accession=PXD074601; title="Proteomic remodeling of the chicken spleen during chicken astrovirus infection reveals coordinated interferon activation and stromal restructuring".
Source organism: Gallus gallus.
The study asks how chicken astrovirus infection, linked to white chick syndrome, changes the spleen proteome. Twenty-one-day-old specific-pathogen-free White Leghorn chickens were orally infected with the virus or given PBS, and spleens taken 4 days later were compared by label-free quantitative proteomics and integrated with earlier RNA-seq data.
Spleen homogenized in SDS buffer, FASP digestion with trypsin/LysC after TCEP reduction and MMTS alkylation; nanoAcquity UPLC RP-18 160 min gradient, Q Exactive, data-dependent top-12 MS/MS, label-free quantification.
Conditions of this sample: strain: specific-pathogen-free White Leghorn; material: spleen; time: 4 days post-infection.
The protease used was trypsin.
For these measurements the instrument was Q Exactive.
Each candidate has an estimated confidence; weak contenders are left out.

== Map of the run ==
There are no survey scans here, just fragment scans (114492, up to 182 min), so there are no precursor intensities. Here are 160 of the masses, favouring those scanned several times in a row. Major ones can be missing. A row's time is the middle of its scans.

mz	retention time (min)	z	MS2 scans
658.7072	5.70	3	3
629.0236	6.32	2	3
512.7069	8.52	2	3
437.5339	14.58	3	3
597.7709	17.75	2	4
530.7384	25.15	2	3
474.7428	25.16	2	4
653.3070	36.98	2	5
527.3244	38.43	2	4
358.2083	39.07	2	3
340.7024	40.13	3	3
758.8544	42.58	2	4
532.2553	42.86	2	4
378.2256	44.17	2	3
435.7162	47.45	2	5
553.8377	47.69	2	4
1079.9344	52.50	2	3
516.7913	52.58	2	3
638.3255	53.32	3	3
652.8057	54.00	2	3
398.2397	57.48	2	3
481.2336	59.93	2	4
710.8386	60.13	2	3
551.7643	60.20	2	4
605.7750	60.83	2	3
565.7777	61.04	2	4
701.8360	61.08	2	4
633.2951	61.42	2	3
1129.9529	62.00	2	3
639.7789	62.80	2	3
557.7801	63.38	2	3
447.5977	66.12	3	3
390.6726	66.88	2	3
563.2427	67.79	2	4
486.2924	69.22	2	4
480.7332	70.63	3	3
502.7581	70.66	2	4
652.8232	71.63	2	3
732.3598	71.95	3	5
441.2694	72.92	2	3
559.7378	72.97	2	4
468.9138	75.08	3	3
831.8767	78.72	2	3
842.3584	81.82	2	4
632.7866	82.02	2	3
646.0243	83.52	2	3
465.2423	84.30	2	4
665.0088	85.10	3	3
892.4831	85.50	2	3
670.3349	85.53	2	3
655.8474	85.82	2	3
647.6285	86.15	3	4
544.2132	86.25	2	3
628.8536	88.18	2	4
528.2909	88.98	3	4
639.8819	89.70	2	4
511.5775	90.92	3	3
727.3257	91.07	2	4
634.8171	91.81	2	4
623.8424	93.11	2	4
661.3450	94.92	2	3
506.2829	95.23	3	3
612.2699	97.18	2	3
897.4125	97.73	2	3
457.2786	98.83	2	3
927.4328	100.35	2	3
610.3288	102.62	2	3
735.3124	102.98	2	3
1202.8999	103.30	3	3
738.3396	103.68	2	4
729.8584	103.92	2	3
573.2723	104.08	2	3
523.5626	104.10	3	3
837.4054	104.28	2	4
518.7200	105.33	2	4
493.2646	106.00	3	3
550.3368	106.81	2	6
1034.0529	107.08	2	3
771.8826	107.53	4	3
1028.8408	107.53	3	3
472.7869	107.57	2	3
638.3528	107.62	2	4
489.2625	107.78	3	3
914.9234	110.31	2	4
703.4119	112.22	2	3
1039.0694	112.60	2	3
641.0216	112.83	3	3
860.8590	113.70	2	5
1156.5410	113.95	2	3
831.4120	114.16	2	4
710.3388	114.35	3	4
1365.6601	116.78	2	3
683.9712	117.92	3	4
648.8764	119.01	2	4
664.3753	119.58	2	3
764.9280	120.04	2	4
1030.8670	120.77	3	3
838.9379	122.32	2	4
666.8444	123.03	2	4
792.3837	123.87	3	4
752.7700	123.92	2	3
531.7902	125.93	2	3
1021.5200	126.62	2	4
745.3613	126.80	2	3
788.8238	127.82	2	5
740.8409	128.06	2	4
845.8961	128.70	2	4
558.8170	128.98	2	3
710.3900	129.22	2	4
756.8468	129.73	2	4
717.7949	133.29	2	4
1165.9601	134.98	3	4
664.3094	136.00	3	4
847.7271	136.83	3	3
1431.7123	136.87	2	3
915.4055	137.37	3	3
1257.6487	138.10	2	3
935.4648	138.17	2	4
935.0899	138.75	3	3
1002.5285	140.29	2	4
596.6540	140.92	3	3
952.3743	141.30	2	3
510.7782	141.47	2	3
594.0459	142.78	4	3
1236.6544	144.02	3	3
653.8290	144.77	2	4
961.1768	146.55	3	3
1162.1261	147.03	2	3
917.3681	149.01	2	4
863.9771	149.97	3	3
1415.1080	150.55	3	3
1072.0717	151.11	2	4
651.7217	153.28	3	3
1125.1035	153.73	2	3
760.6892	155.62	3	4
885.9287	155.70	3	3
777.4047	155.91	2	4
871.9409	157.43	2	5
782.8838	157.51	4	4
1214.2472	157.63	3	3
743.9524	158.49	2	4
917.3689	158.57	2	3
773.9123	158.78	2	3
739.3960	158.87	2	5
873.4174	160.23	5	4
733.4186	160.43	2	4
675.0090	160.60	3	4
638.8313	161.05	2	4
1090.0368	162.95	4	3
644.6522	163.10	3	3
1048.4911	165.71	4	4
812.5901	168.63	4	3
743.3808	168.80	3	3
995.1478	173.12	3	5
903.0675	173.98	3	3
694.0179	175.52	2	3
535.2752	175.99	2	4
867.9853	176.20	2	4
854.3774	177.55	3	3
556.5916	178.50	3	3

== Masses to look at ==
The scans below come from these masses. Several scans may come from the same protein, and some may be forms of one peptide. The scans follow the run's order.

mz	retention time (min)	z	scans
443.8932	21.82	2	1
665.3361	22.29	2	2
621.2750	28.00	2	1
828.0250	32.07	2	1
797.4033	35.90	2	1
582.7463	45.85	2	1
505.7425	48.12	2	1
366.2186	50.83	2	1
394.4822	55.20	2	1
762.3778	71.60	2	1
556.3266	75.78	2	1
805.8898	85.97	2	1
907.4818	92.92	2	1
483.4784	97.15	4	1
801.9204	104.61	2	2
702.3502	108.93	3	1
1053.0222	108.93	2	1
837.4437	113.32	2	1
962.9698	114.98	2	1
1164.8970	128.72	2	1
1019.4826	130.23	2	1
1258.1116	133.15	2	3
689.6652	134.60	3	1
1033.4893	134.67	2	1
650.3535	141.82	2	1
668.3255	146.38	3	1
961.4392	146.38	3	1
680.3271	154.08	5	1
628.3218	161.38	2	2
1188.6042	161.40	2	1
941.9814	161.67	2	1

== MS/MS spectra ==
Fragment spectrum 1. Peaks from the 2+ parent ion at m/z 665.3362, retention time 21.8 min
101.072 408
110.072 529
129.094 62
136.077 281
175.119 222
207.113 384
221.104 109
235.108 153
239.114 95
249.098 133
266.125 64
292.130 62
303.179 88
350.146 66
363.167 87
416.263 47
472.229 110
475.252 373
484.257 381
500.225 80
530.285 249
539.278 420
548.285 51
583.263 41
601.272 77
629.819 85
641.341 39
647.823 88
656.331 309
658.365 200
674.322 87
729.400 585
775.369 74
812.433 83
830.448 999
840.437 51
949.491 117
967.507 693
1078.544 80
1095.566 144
Assigned peaks:
- y(1) +R, 175.119
- y(2) +Q, 303.179
- y(3) +L, 416.263
- y(5) +QN, 658.365
- y(6) +A, 729.400
- y(7) +T, 830.448
- y(8) +H, 967.507
- y(8)++, 484.257
- y(9) +Q, 1095.566
- y(9)++, 548.285
- y(10)++ +Y, 629.819
- b(2) +AY, 235.108
- b(3) +Q, 363.167
- b(4) +H, 500.225
- b(5) +T, 601.272
- y(5)-NH3, 641.341
- y(7)-H2O, 812.433
- y(8)-H2O, 949.491
- y(8)-H2O++, 475.252
- y(9)-NH3, 1078.544
- y(9)-H2O++, 539.278
- b(5)-H2O, 583.263
- a(2), 207.113
- a(4), 472.229
- precursor-H2O++, 656.331
- int HT-H2O, 221.104
- int HT, 239.114
- int QH, 266.125
- int YQ, 292.130
- Imm-Q, 101.072
- Imm-H, 110.072
- Imm-Y, 136.077
Ranking:
  AYQHTAQNLQR (99%)

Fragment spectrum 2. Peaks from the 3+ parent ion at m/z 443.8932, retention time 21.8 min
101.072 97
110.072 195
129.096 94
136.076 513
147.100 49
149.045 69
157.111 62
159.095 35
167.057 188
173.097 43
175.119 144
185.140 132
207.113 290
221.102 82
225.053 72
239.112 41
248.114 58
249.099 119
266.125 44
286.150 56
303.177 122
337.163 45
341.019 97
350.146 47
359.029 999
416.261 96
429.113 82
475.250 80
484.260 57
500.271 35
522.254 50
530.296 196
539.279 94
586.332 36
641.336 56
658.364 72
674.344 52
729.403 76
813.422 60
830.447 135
Same neutral mass as scan 1, in a different charge state and at about the same time. The peaks in common include scan 1's y(1), y(2), y(3), y(5), y(6), y(7) and y(8)++.
Assigned peaks:
- y(1) +R, 175.119
- y(2) +Q, 303.177
- y(3) +L, 416.261
- y(5) +QN, 658.364
- y(6) +A, 729.403
- y(7) +T, 830.447
- y(8)++ +H, 484.260
- y(2)-NH3, 286.150
- y(5)-NH3, 641.336
- y(7)-NH3, 813.422
- y(8)-H2O++, 475.250
- y(9)-H2O++, 539.279
- a(2), 207.113
- int HT-H2O, 221.102
- int HT, 239.112
- int QH, 266.125
- Imm-Q, 101.072
- Imm-H, 110.072
- Imm-Y, 136.076
Ranking:
  AYQHTAQNLQR (99%)

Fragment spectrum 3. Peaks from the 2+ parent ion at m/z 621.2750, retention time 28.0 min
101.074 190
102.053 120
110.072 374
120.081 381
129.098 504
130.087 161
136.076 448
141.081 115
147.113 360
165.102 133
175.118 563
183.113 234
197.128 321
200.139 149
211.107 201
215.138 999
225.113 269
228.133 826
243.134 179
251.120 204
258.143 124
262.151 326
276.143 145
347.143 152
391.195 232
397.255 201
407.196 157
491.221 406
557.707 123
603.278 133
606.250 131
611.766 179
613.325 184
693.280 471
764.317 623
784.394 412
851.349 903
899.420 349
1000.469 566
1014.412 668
Assigned peaks:
- y(1) +R, 175.118
- y(4) +SND, 491.221
- y(5) +D, 606.250
- y(6) +S, 693.280
- y(6)++, 347.143
- y(7) +A, 764.317
- y(8) +S, 851.349
- y(9) +Y, 1014.412
- b(2) +LN, 228.133
- b(3) +Y, 391.195
- b(2)-NH3, 211.107
- a(2), 200.139
- Imm-Y, 136.076
Ranking:
  LNYSASDSNDR (99%)

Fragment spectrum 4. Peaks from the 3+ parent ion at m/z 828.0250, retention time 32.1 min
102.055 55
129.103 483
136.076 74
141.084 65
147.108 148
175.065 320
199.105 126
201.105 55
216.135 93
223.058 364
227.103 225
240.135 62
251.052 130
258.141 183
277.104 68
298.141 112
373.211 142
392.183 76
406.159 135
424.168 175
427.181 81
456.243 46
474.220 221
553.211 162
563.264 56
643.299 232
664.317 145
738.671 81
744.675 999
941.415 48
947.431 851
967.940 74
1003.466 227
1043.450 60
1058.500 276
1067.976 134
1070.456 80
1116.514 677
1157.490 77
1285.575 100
Assigned peaks:
- y(5), 563.264
- y(6) +T, 664.317
- y(9) +PAD, 947.431
- y(9)++, 474.220
- y(17)++, 967.940
- y(18)++ +A, 1003.466
- y(19)++ +E, 1067.976
- y(20)++ +P, 1116.514
- y(20)+++, 744.675
- b(2) +TC(+45.99), 251.052
- y(1)-H2O, 129.103
- y(2)-H2O, 258.141
- y(10)-NH3, 1058.500
- a(2), 223.058
- int SK, 216.135
- int PE, 227.103
- int PEA, 298.141
- int PEAE, 427.181
- Imm-E, 102.055
Ranking:
  TC(+45.99)PEAEQKEEESKPADTSAEEK (90%)

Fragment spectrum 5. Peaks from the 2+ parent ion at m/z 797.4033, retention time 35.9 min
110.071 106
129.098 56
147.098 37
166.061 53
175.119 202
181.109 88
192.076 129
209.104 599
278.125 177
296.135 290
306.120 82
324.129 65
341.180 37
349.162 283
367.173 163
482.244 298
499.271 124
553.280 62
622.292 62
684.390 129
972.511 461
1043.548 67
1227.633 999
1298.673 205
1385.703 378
Assigned peaks:
- y(1) +R, 175.119
- y(10), 972.511
- y(11) +A, 1043.548
- y(13) +PS, 1227.633
- y(14) +A, 1298.673
- y(15) +S, 1385.703
- b(2) +AH, 209.104
- b(3) +S, 296.135
- b(4) +A, 367.173
- b(7) +PSA, 622.292
- b(3)-H2O, 278.125
- b(4)-H2O, 349.162
- a(2), 181.109
- Imm-H, 110.071
Ranking:
  AHSAPSAPSSAPSTLGR (90%)

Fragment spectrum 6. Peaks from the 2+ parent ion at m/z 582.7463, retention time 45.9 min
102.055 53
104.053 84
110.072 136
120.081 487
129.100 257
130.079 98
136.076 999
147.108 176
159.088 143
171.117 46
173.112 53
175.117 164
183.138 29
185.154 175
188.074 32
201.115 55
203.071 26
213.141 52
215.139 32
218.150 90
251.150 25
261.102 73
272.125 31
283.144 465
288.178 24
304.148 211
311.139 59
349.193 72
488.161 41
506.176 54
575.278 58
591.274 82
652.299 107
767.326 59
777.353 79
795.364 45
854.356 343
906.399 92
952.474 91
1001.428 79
Assigned peaks:
- y(2) +AK, 218.150
- y(3) +M, 349.193
- y(6) +TSD, 652.299
- y(7) +D, 767.326
- y(8) +S, 854.356
- y(9) +F, 1001.428
- b(2) +YF, 311.139
- a(2), 283.144
- Imm-M, 104.053
- Imm-F, 120.081
- Imm-Y, 136.076
Ranking:
  YFSDTSDMAK (99%)

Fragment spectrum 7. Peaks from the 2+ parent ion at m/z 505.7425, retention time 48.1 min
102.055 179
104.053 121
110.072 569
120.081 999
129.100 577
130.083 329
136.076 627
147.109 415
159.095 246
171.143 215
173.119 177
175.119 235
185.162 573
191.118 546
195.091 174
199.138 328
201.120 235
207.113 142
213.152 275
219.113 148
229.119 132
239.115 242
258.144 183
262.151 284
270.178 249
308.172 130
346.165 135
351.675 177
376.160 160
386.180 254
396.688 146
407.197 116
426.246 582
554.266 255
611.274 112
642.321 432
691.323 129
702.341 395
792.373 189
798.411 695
Assigned peaks:
- y(3) +MEK, 407.197
- y(4) +F, 554.266
- y(5) +H, 691.323
- y(5)++, 346.165
- y(6) +T, 792.373
- y(6)++, 396.688
- b(2) +AF, 219.113
- y(2)-H2O, 258.144
- a(2), 191.118
- int FTH, 386.180
- Imm-E, 102.055
- Imm-M, 104.053
- Imm-H, 110.072
- Imm-F, 120.081
Ranking:
  AFTHFMEK (80%)

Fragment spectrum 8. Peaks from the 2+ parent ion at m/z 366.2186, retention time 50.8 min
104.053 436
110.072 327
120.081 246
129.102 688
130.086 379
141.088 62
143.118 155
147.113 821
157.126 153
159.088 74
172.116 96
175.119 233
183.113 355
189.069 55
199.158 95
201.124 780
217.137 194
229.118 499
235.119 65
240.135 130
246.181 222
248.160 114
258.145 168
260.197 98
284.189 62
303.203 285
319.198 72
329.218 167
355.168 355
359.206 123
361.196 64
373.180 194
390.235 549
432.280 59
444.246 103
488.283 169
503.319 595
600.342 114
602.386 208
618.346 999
Assigned peaks:
- y(1) +K, 147.113
- y(2) +V, 246.181
- y(3) +G, 303.203
- y(4) +S, 390.235
- y(5) +L, 503.319
- y(6) +D, 618.346
- b(2) +LD, 229.118
- y(1)-H2O, 129.102
- y(1)-NH3, 130.086
- y(6)-H2O, 600.342
- a(2), 201.124
- int LSG-H2O, 240.135
- int LSG, 258.145
Ranking:
  LDLSGVK (99%)

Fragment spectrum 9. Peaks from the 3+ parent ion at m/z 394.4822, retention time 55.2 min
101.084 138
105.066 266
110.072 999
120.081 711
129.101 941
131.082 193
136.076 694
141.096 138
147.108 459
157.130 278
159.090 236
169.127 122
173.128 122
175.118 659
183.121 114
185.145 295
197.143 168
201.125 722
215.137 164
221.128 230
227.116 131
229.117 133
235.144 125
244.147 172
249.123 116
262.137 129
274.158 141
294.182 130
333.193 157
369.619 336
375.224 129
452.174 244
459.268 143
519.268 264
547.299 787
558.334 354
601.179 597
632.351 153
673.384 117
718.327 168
Assigned peaks:
- y(1) +R, 175.118
- y(4) +GAC(+45.99), 452.174
- y(5) +C(+45.99), 601.179
- y(6)++ +H, 369.619
- Imm-H, 110.072
Ranking:
  SQDLHC(+45.99)GAC(+45.99)R (90%)

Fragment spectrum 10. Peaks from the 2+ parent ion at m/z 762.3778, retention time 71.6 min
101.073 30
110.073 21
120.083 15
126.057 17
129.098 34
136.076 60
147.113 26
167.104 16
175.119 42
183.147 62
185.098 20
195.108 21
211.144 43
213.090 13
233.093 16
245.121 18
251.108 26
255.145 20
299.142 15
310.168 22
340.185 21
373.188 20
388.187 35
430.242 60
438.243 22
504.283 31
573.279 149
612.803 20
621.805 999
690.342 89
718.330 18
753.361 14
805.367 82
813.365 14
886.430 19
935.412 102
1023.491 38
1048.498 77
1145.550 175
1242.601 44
Assigned peaks:
- y(1) +K, 147.113
- y(3) +QY, 438.243
- y(7), 886.430
- y(8) +H, 1023.491
- b(4), 388.187
- b(7) +IHD, 753.361
- b(3)-H2O, 299.142
- Imm-Q, 101.073
- Imm-H, 110.073
- Imm-F, 120.083
- Imm-Y, 136.076
Ranking:
  STQAIHDVFSQYK (90%)

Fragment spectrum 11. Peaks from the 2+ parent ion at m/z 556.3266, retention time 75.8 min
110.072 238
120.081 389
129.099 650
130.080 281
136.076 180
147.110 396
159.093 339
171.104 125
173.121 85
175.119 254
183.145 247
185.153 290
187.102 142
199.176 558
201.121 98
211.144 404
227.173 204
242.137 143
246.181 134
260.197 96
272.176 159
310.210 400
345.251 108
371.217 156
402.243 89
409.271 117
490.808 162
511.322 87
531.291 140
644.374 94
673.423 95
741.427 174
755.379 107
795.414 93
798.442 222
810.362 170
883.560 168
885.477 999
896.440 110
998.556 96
Assigned peaks:
- y(1) +R, 175.119
- y(3) +QV, 402.243
- y(4) +E, 531.291
- y(5) +L, 644.374
- y(6) +P, 741.427
- y(6)++, 371.217
- y(7) +G, 798.442
- y(8) +S, 885.477
- y(9) +L, 998.556
- b(2) +LL, 227.173
Ranking:
  LLSGPLEQVR (99%)

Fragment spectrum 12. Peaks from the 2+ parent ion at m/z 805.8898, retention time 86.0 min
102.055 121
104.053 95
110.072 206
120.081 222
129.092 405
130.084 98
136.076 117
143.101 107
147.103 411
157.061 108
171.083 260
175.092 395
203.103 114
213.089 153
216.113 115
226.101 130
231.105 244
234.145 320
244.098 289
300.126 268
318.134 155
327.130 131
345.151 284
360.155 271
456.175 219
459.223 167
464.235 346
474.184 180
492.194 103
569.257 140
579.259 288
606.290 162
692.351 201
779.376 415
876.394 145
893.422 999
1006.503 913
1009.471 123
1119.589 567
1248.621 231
Assigned peaks:
- y(2) +SK, 234.145
- y(4) +TE, 464.235
- y(5) +D, 579.259
- y(6) +L, 692.351
- y(7) +S, 779.376
- y(8) +N, 893.422
- y(9) +L, 1006.503
- y(10) +L, 1119.589
- y(11) +E, 1248.621
- b(5), 492.194
- y(1)-NH3, 130.084
- y(8)-NH3, 876.394
- b(2)-H2O, 157.061
- b(5)-H2O, 474.184
- Imm-E, 102.055
Ranking:
  SSSTELLNSLDTESK (99%)

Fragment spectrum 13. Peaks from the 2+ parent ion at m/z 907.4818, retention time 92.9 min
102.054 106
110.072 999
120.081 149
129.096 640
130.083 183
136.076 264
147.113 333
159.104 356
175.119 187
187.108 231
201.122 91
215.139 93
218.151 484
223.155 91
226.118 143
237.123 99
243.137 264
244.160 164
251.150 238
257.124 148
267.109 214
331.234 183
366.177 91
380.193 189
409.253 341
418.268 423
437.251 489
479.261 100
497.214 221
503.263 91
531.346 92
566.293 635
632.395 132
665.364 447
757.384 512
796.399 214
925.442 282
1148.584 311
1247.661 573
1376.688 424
Assigned peaks: nothing assigned
Ranking: unidentified

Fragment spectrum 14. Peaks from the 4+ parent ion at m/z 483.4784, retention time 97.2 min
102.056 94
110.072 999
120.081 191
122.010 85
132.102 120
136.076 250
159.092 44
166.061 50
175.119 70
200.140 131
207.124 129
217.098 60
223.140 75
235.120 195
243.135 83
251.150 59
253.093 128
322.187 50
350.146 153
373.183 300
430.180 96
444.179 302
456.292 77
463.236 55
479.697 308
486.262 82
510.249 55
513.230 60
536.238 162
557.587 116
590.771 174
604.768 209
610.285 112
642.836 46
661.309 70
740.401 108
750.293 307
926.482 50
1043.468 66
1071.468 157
Assigned peaks:
- y(1) +L, 132.102
- y(4) +HDE, 513.230
- y(5) +P, 610.285
- b(3) +RTD, 373.183
- b(4) +L, 486.262
- b(6) +C(+45.99)D, 750.293
- b(7)++ +H, 444.179
- b(8)++ +A, 479.697
- b(9) +L, 1071.468
- b(9)++, 536.238
- b(10)++ +H, 604.768
- b(11)++ +L, 661.309
- b(14)+++ +PHD, 557.587
- y(2)-H2O, 243.135
- b(4)-NH3++, 235.120
- int LH, 251.150
- int DH, 253.093
- int HAL, 322.187
- int PHD, 350.146
- Imm-E, 102.056
- Imm-H, 110.072
Ranking:
  RTDLC(+45.99)DHALHLPHDEL (99%)

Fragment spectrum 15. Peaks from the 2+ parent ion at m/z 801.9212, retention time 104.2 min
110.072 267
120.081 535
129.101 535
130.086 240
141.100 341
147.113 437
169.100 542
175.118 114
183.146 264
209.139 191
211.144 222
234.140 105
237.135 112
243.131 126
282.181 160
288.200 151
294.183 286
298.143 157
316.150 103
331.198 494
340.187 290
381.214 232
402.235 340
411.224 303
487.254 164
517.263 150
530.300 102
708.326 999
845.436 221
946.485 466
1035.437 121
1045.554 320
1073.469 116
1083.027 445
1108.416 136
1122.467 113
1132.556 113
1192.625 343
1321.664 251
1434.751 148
Assigned peaks:
- y(1) +K, 147.113
- y(3) +PS, 331.198
- y(4) +A, 402.235
- y(5) +D, 517.263
- y(9), 946.485
- y(10) +V, 1045.554
- y(11) +F, 1192.625
- y(12) +E, 1321.664
- y(13) +L, 1434.751
- b(2) +AP, 169.100
- b(3) +L, 282.181
- b(4) +E, 411.224
- b(8), 845.436
- y(1)-H2O, 129.101
- y(1)-NH3, 130.086
- a(2), 141.100
- int PL, 211.144
- int PLE, 340.187
- int PLEF, 487.254
- Imm-F, 120.081
Ranking:
  APLEFVTSQIDAPSK (99%)

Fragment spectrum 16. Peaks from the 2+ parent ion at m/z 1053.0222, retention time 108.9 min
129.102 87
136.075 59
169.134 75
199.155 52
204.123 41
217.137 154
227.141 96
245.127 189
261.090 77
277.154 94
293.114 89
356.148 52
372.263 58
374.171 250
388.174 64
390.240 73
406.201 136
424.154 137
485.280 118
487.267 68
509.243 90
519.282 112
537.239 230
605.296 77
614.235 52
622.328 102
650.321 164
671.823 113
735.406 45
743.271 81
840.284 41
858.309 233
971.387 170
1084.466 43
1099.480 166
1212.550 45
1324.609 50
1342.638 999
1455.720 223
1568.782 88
Assigned peaks:
- y(3) +KPK, 372.263
- y(11), 1342.638
- y(11)++, 671.823
- y(12) +L, 1455.720
- y(13) +L, 1568.782
- b(2) +LM, 245.127
- b(3) +E, 374.171
- b(4) +Y, 537.239
- b(5) +L, 650.321
- y(1)-H2O, 129.102
- y(2)-NH3, 227.141
- y(11)-H2O, 1324.609
- a(2), 217.137
- a(4), 509.243
- a(5), 622.328
- int ME, 261.090
- int YL, 277.154
- int EY, 293.114
- int PEE, 356.148
- int YLL, 390.240
- int MEY, 424.154
- int EYLL, 519.282
- int PEEEEE, 743.271
- Imm-Y, 136.075
Ranking:
  LMEYLLPEEEEEDLKPK (90%)

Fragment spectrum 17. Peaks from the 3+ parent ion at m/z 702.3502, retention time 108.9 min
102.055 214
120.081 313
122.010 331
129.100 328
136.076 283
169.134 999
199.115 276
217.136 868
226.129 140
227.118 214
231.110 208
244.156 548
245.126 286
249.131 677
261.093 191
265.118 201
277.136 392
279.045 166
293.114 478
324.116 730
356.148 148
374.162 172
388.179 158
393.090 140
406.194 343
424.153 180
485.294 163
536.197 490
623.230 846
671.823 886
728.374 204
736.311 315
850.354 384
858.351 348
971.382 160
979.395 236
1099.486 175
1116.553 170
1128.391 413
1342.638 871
Assigned peaks:
- y(9), 1116.553
- y(11) +PE, 1342.638
- y(11)++, 671.823
- y(12)++ +L, 728.374
- b(2)-H2O, 227.118
- a(2), 217.136
- int PEE, 356.148
- int EYL, 406.194
- int MEY, 424.153
- Imm-E, 102.055
- Imm-Y, 136.076
Ranking:
  LMEYLLPEEEEEDLKPK (60%)

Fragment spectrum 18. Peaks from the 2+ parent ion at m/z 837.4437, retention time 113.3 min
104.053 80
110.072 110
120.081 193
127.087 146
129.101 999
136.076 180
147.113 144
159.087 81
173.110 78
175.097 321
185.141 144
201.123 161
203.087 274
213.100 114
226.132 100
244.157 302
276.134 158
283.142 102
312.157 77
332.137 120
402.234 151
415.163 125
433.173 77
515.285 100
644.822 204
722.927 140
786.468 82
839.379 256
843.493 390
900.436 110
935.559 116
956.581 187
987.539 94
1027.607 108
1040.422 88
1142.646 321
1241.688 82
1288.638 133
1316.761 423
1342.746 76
Assigned peaks:
- y(1) +K, 147.113
- y(4) +SAP, 402.234
- y(8), 786.468
- y(9) +G, 843.493
- y(10) +L, 956.581
- y(11) +A, 1027.607
- y(12) +D, 1142.646
- y(13) +V, 1241.688
- y(14) +T, 1342.746
- b(2) +AM, 203.087
- b(4) +ET, 433.173
- y(1)-H2O, 129.101
- b(4)-H2O, 415.163
- Imm-M, 104.053
Ranking:
  AMETVDALGGTLISAPK (99%)

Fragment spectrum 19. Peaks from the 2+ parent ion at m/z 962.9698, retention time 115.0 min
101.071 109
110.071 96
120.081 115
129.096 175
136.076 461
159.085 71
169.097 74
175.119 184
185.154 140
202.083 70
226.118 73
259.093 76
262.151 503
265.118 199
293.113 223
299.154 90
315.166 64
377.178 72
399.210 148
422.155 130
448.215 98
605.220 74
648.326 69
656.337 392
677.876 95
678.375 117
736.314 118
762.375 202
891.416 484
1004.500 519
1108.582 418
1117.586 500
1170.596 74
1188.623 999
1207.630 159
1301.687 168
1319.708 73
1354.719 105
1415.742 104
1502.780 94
Assigned peaks:
- y(1) +R, 175.119
- y(2) +S, 262.151
- y(3) +D, 377.178
- y(4) +A, 448.215
- y(6) +TV, 648.326
- y(7) +N, 762.375
- y(8) +E, 891.416
- y(9) +L, 1004.500
- y(10) +L, 1117.586
- y(11) +A, 1188.623
- y(13) +NI, 1415.742
- y(14) +S, 1502.780
- b(2) +YE, 293.113
- b(3) +E, 422.155
- b(6) +SNI, 736.314
- b(5)-H2O, 605.220
- a(2), 265.118
- int SN, 202.083
- int EE, 259.093
- int SNI, 315.166
- Imm-Y, 136.076
Ranking:
  YEESNIALLENTVADSR picked at isotope +1 (99%)

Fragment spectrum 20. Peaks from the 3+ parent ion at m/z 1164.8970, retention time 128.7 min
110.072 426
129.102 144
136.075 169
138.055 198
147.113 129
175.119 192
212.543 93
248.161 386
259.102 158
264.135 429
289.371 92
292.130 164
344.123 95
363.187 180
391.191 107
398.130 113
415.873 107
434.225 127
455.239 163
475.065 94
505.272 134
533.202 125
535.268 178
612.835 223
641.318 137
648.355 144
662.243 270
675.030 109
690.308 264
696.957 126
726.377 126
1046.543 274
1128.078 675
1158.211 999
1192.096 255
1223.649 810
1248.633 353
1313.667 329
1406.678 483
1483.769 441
Assigned peaks:
- y(1) +K, 147.113
- y(2) +T, 248.161
- y(3) +D, 363.187
- y(4) +A, 434.225
- y(5) +T, 535.268
- y(6) +L, 648.355
- y(13), 1223.649
- y(15) +PY, 1483.769
- y(21)++, 1046.543
- y(22)++ +Y, 1128.078
- y(25)++ +ELE, 1313.667
- y(27)++ +GE, 1406.678
- b(2) +QY, 292.130
- y(1)-H2O, 129.102
- b(5)-NH3, 533.202
- b(6)-NH3, 662.243
- a(2), 264.135
- precursor-H2O+++, 1158.211
- int SGN, 259.102
- int PPGPGV, 505.272
- Imm-H, 110.072
- Imm-Y, 136.075
Ranking:
  QYSGNEGEELEYVITGTHPYPPGPGVALTADTK picked at isotope +2 (85%)

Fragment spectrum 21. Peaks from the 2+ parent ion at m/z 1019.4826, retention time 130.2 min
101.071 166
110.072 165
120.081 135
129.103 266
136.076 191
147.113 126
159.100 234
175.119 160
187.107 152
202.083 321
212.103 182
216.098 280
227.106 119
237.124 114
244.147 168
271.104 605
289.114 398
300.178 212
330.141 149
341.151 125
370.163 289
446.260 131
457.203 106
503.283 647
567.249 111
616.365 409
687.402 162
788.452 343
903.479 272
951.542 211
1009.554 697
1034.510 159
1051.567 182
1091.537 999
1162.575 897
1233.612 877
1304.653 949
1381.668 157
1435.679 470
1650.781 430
Assigned peaks:
- y(1) +K, 147.113
- y(4) +GLE, 446.260
- y(5) +G, 503.283
- y(6) +L, 616.365
- y(7) +A, 687.402
- y(8) +T, 788.452
- y(9) +D, 903.479
- y(10) +M, 1034.510
- y(11) +G, 1091.537
- y(12) +A, 1162.575
- y(13) +A, 1233.612
- y(14) +A, 1304.653
- y(15) +M, 1435.679
- y(17) +SQ, 1650.781
- b(2) +SN, 202.083
- b(3) +S, 289.114
- y(1)-H2O, 129.103
- b(3)-H2O, 271.104
- b(5)-H2O, 457.203
- int SV, 187.107
- int SQ, 216.098
- Imm-Q, 101.071
Ranking:
  SNSVSQMAAAGMDTALGGLEK (99%)

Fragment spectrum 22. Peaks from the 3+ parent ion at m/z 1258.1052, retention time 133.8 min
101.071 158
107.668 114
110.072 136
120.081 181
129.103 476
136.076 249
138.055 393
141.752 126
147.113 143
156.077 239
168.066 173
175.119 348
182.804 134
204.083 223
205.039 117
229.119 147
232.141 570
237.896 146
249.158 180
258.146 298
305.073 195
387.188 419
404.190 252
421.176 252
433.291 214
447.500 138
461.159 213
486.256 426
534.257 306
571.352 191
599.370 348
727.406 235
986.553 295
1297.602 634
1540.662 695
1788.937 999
Assigned peaks: nothing assigned
Ranking: not identified

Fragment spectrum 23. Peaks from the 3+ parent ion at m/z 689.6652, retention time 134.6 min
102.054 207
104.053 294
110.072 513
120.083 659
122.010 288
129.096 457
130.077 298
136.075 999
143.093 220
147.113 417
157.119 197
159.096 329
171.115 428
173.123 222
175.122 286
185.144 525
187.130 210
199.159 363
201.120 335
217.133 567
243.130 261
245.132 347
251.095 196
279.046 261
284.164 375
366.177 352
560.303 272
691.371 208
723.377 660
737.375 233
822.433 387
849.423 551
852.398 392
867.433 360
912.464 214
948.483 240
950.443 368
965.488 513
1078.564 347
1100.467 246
Assigned peaks:
- y(1) +K, 147.113
- y(5), 560.303
- y(6) +Y, 723.377
- y(7) +V, 822.433
- y(9) +C(+45.99)E, 1100.467
- b(3) +EVH, 366.177
- b(8), 867.433
- b(8)-H2O, 849.423
- b(9)-H2O, 948.483
- a(1), 102.054
- a(2), 201.120
- int C(+45.99)E, 279.046
- Imm-H, 110.072
- Imm-F, 120.083
- Imm-Y, 136.075
Ranking:
  EVHPFVASVC(+45.99)EVYEQGVK picked at isotope +1 (90%)

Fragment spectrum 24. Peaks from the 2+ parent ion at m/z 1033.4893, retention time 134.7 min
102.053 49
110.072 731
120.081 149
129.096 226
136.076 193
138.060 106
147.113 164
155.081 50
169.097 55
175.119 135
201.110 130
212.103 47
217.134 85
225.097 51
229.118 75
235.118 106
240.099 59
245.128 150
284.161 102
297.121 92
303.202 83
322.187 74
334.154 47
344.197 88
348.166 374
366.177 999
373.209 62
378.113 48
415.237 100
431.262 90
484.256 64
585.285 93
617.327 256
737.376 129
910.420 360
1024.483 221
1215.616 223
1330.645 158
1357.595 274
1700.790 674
Assigned peaks:
- y(1) +K, 147.113
- y(3) +GV, 303.202
- y(4) +Q, 431.262
- y(15), 1700.790
- b(2) +EV, 229.118
- b(3) +H, 366.177
- y(16)-H2O++, 910.420
- b(3)-H2O, 348.166
- a(1), 102.053
- precursor-H2O++, 1024.483
- int PF-CO, 217.134
- int HP, 235.118
- int PF, 245.128
- int PFV, 344.197
- int VC(+45.99)E, 378.113
- Imm-H, 110.072
- Imm-F, 120.081
- Imm-Y, 136.076
Ranking:
  EVHPFVASVC(+45.99)EVYEQGVK (90%)

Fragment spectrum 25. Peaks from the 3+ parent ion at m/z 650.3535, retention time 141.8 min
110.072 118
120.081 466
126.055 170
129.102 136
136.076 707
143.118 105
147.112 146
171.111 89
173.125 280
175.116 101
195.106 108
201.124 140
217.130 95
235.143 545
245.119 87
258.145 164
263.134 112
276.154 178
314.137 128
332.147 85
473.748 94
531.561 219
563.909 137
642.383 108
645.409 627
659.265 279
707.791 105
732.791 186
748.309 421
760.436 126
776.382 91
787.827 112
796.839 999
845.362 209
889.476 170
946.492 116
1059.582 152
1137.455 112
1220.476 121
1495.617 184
Assigned peaks:
- y(1) +R, 175.116
- y(5), 645.409
- y(6) +D, 760.436
- b(3) +GHH, 332.147
- b(7), 776.382
- b(8) +L, 889.476
- b(9) +G, 946.492
- b(9)++, 473.748
- b(10) +L, 1059.582
- b(3)-H2O, 314.137
- Imm-H, 110.072
- Imm-F, 120.081
Ranking:
  GHHPLSFLGLEDPLFIR picked at isotope +1 (99%)

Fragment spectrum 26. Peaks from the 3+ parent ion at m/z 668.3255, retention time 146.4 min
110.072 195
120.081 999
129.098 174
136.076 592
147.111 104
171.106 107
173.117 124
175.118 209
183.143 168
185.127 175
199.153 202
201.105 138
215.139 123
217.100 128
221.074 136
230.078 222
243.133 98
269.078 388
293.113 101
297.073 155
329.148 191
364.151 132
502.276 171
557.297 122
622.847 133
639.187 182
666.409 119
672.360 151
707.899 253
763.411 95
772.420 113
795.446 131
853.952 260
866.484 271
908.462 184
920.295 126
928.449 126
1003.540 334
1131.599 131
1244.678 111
Assigned peaks:
- y(1) +R, 175.118
- y(5), 666.409
- y(6) +E, 795.446
- y(7) +A, 866.484
- y(8) +H, 1003.540
- y(8)++, 502.276
- y(9) +Q, 1131.599
- y(10) +L, 1244.678
- y(10)++, 622.847
- y(12)++ +AV, 707.899
- y(13)++ +E, 772.420
- y(14)++ +Y, 853.952
- y(15)++ +C(+45.99), 928.449
- b(2) +FC(+45.99), 297.073
- y(9)-H2O++, 557.297
- y(13)-H2O++, 763.411
- a(2), 269.078
- int YE, 293.113
- int AEQ, 329.148
- int YEA, 364.151
- Imm-H, 110.072
- Imm-F, 120.081
- Imm-Y, 136.076
Ranking:
  FC(+45.99)YEAVLQHAEQLLHR (99%)

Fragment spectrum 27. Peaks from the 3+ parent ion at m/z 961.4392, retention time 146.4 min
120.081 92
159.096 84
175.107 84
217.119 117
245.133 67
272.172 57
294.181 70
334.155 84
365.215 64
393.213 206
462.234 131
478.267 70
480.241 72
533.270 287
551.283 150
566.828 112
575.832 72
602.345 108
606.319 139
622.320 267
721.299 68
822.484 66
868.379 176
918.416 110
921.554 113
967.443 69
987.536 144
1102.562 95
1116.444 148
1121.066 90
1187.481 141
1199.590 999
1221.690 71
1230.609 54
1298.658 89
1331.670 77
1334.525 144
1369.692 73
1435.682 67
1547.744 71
Assigned peaks:
- y(7), 868.379
- y(8) +V, 967.443
- y(9) +C(+45.99), 1116.444
- y(10) +A, 1187.481
- b(15), 1435.682
- Imm-F, 120.081
Ranking:
  VHAAVQPGSLDSESGIFAC(+45.99)VFDQSESR (90%)
Further peaks fit a co-eluting peptide: RPLIDQVVQTALSETQDPEEVSVTVK (3+, m/z 961.18): b(7) 822.484, b(8) 921.554, y(9) 987.536, y(10) 1102.562, b(11) 1221.690, y(12) 1331.670, y(14) 1547.744

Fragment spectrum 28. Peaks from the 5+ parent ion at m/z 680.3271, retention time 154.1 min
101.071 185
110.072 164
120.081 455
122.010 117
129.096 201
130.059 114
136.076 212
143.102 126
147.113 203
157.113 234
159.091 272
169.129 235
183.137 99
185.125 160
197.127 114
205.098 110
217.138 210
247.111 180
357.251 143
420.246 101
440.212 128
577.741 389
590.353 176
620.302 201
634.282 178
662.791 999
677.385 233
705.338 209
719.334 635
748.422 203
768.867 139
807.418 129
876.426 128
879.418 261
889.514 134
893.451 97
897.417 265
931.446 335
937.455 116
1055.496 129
Assigned peaks:
- y(1) +K, 147.113
- y(4) +SSV, 420.246
- y(6) +GI, 590.353
- y(7) +S, 677.385
- y(8) +A, 748.422
- y(9) +C(+45.99), 897.417
- y(11) +SA, 1055.496
- y(19)++, 931.446
- b(12)++, 577.741
- b(13)++ +L, 634.282
- b(14)++ +G, 662.791
- b(15)++ +L, 719.334
- b(16)++ +V, 768.867
- y(9)-H2O++, 440.212
- Imm-Q, 101.071
- Imm-H, 110.072
Ranking:
  KEDSHAGEAGDGLGLVGSVAHNLQSAC(+45.99)ASGISSVK (90%)

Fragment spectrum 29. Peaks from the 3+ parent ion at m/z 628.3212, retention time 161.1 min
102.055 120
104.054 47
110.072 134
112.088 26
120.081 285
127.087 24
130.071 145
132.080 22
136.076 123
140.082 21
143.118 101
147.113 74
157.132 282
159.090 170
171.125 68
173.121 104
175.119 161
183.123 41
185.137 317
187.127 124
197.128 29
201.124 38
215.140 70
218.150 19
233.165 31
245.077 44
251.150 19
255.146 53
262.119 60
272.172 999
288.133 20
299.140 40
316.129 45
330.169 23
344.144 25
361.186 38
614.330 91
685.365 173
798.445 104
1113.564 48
Assigned peaks:
- y(1) +R, 175.119
- y(2) +P, 272.172
- y(5) +QVD, 614.330
- y(6) +A, 685.365
- y(7) +I, 798.445
- y(9) +WE, 1113.564
- y(2)-NH3, 255.146
- a(2), 157.132
- int DE, 245.077
- int EW-CO, 288.133
- int EW, 316.129
- int VDE, 344.144
- Imm-E, 102.055
- Imm-R-NH3, 112.088
- Imm-W, 159.090
Ranking:
  ALVDELEWEIAQVDPR (90%)

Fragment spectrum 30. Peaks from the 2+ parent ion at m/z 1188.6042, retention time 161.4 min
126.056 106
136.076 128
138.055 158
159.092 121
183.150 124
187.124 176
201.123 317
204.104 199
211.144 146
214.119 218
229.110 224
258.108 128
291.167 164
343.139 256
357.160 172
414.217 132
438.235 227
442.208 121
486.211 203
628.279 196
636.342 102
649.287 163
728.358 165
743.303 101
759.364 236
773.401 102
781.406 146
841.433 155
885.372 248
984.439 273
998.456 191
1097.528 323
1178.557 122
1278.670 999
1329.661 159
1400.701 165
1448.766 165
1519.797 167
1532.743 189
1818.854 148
Assigned peaks:
- y(3) +SGK, 291.167
- y(4) +F, 438.235
- y(7) +TEI, 781.406
- y(11), 1278.670
- y(13) +AV, 1448.766
- y(14) +A, 1519.797
- b(2) +IP, 211.144
- b(10), 998.456
- b(11) +V, 1097.528
- a(2), 183.150
- int GAE, 258.108
- int PMGA, 357.160
- int PITWTE, 728.358
- Imm-W, 159.092
Ranking:
  IPMGAEQEAAVPITWTEIFSGK picked at isotope +1 (90%)

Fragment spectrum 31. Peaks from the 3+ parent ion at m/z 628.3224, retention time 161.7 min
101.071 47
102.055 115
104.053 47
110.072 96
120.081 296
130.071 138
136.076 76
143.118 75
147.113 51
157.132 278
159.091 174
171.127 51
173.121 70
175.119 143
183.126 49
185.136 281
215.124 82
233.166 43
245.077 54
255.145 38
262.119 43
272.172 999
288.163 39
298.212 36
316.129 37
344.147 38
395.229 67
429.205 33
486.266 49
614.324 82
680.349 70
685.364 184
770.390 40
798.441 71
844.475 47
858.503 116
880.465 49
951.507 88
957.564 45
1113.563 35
The same precursor as scan 29. Shared peaks include scan 29's y(1), y(2), y(5), y(6), y(7) and y(9).
Assigned peaks:
- y(1) +R, 175.119
- y(2) +P, 272.172
- y(4) +VD, 486.266
- y(5) +Q, 614.324
- y(6) +A, 685.364
- y(7) +I, 798.441
- y(9) +WE, 1113.563
- b(7), 770.390
- y(2)-NH3, 255.145
- a(2), 157.132
- int DE, 245.077
- int EW, 316.129
- int VDE, 344.147
- Imm-Q, 101.071
- Imm-E, 102.055
- Imm-W, 159.091
Ranking:
  ALVDELEWEIAQVDPR (90%)

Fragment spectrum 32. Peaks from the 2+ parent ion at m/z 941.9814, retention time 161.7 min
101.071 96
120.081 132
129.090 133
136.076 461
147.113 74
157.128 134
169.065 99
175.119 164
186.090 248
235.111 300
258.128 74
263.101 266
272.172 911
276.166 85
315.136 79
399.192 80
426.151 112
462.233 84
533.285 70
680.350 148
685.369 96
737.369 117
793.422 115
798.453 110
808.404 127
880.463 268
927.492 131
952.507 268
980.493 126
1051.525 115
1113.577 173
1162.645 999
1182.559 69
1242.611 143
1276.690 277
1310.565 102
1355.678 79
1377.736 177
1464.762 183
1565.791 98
Same neutral mass as scan 31, at another charge and at about the same time. The peaks in common include that scan's y(1), y(2), y(6), y(7) and y(9).
Assigned peaks:
- y(1) +R, 175.119
- y(2) +P, 272.172
- y(6), 685.369
- y(7) +I, 798.453
- y(8) +E, 927.492
- y(9) +W, 1113.577
- y(10) +E, 1242.611
- y(11) +L, 1355.678
- Imm-Q, 101.071
Ranking:
  ALVDELEWEIAQVDPR (99%)

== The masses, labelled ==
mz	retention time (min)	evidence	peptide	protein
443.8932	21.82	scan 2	AYQHTAQNLQR	PLIN1
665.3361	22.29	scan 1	AYQHTAQNLQR	PLIN1
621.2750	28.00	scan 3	LNYSASDSNDR	ARHGAP15
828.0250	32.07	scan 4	TC(+45.99)PEAEQKEEESKPADTSAEEK	PLIN1
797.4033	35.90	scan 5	AHSAPSAPSSAPSTLGR	PLIN1
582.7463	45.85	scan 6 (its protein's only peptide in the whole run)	YFSDTSDMAK	non-specific serine/threonine protein kinase (A0A8V1AG70) (rests on one peptide)
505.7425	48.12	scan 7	AFTHFMEK (uncertain)	ADPGK, if the peptide is right
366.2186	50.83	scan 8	LDLSGVK	CNPY2
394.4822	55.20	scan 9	SQDLHC(+45.99)GAC(+45.99)R	CNPY2
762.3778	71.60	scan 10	STQAIHDVFSQYK	SETD3
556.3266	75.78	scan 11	LLSGPLEQVR	PTPN23
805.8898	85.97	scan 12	SSSTELLNSLDTESK	ARHGAP15
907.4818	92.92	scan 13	unlabelled	-
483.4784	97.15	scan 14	RTDLC(+45.99)DHALHLPHDEL	CNPY2
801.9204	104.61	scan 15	APLEFVTSQIDAPSK	ADPGK
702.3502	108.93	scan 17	LMEYLLPEEEEEDLKPK (uncertain)	PLIN1, if the peptide is right
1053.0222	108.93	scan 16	LMEYLLPEEEEEDLKPK	PLIN1
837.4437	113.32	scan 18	AMETVDALGGTLISAPK	PLIN1
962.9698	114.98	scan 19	YEESNIALLENTVADSR picked at isotope +1	SETD3
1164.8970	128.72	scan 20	QYSGNEGEELEYVITGTHPYPPGPGVALTADTK picked at isotope +2	PLRG1
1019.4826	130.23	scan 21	SNSVSQMAAAGMDTALGGLEK	PLIN1
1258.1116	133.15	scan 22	unlabelled	-
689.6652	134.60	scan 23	EVHPFVASVC(+45.99)EVYEQGVK picked at isotope +1	PLIN1
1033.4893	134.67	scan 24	EVHPFVASVC(+45.99)EVYEQGVK	PLIN1
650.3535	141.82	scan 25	GHHPLSFLGLEDPLFIR picked at isotope +1	PLIN1
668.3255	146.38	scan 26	FC(+45.99)YEAVLQHAEQLLHR	PTPN23
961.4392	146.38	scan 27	VHAAVQPGSLDSESGIFAC(+45.99)VFDQSESR	PLRG1
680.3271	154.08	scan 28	KEDSHAGEAGDGLGLVGSVAHNLQSAC(+45.99)ASGISSVK	PLIN1
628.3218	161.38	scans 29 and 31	ALVDELEWEIAQVDPR	CNPY2
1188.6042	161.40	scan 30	IPMGAEQEAAVPITWTEIFSGK picked at isotope +1	PTPN23
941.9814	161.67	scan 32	ALVDELEWEIAQVDPR	CNPY2

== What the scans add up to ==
- Scans 1, 2, 4, 5, 16, 18, 21, 23, 24, 25 and 28: 9 peptides of Perilipin 1 (PLIN1, A0A8V0ZMJ0). These scans cover residues 120-137, 236-273, 292-308, 320-330, 386-420, 444-460, 487-508 and 520-536 of its 592 residues. Scan 17 may belong here too.
- Scans 3 and 12: 2 peptides of Rho GTPase-activating protein 15 (ARHGAP15, Q5ZMM3). These scans cover residues 210-224 and 238-248 of its 475 residues.
- Scans 8, 9, 14, 29, 31 and 32: 4 peptides of Canopy FGF signaling regulator 2 (CNPY2, A0A8V1A5G2). These scans cover residues 33-58, 126-132 and 200-215 of its 215 residues.
- Scans 10 and 19: 2 peptides of Actin-histidine N-methyltransferase (SETD3, Q5ZML9). These scans cover residues 199-211 and 502-518 of its 593 residues.
- Scans 11, 26 and 30: 3 peptides of Tyrosine-protein phosphatase non-receptor type 23 (PTPN23, A0A8V1ADX0). These scans cover residues 82-103, 532-541 and 1042-1057 of its 1256 residues.
- Scans 20 and 27: 2 peptides of Pleiotropic regulator 1 (PLRG1, A0A1L1RM96). These scans cover residues 81-113 and 452-478 of its 516 residues.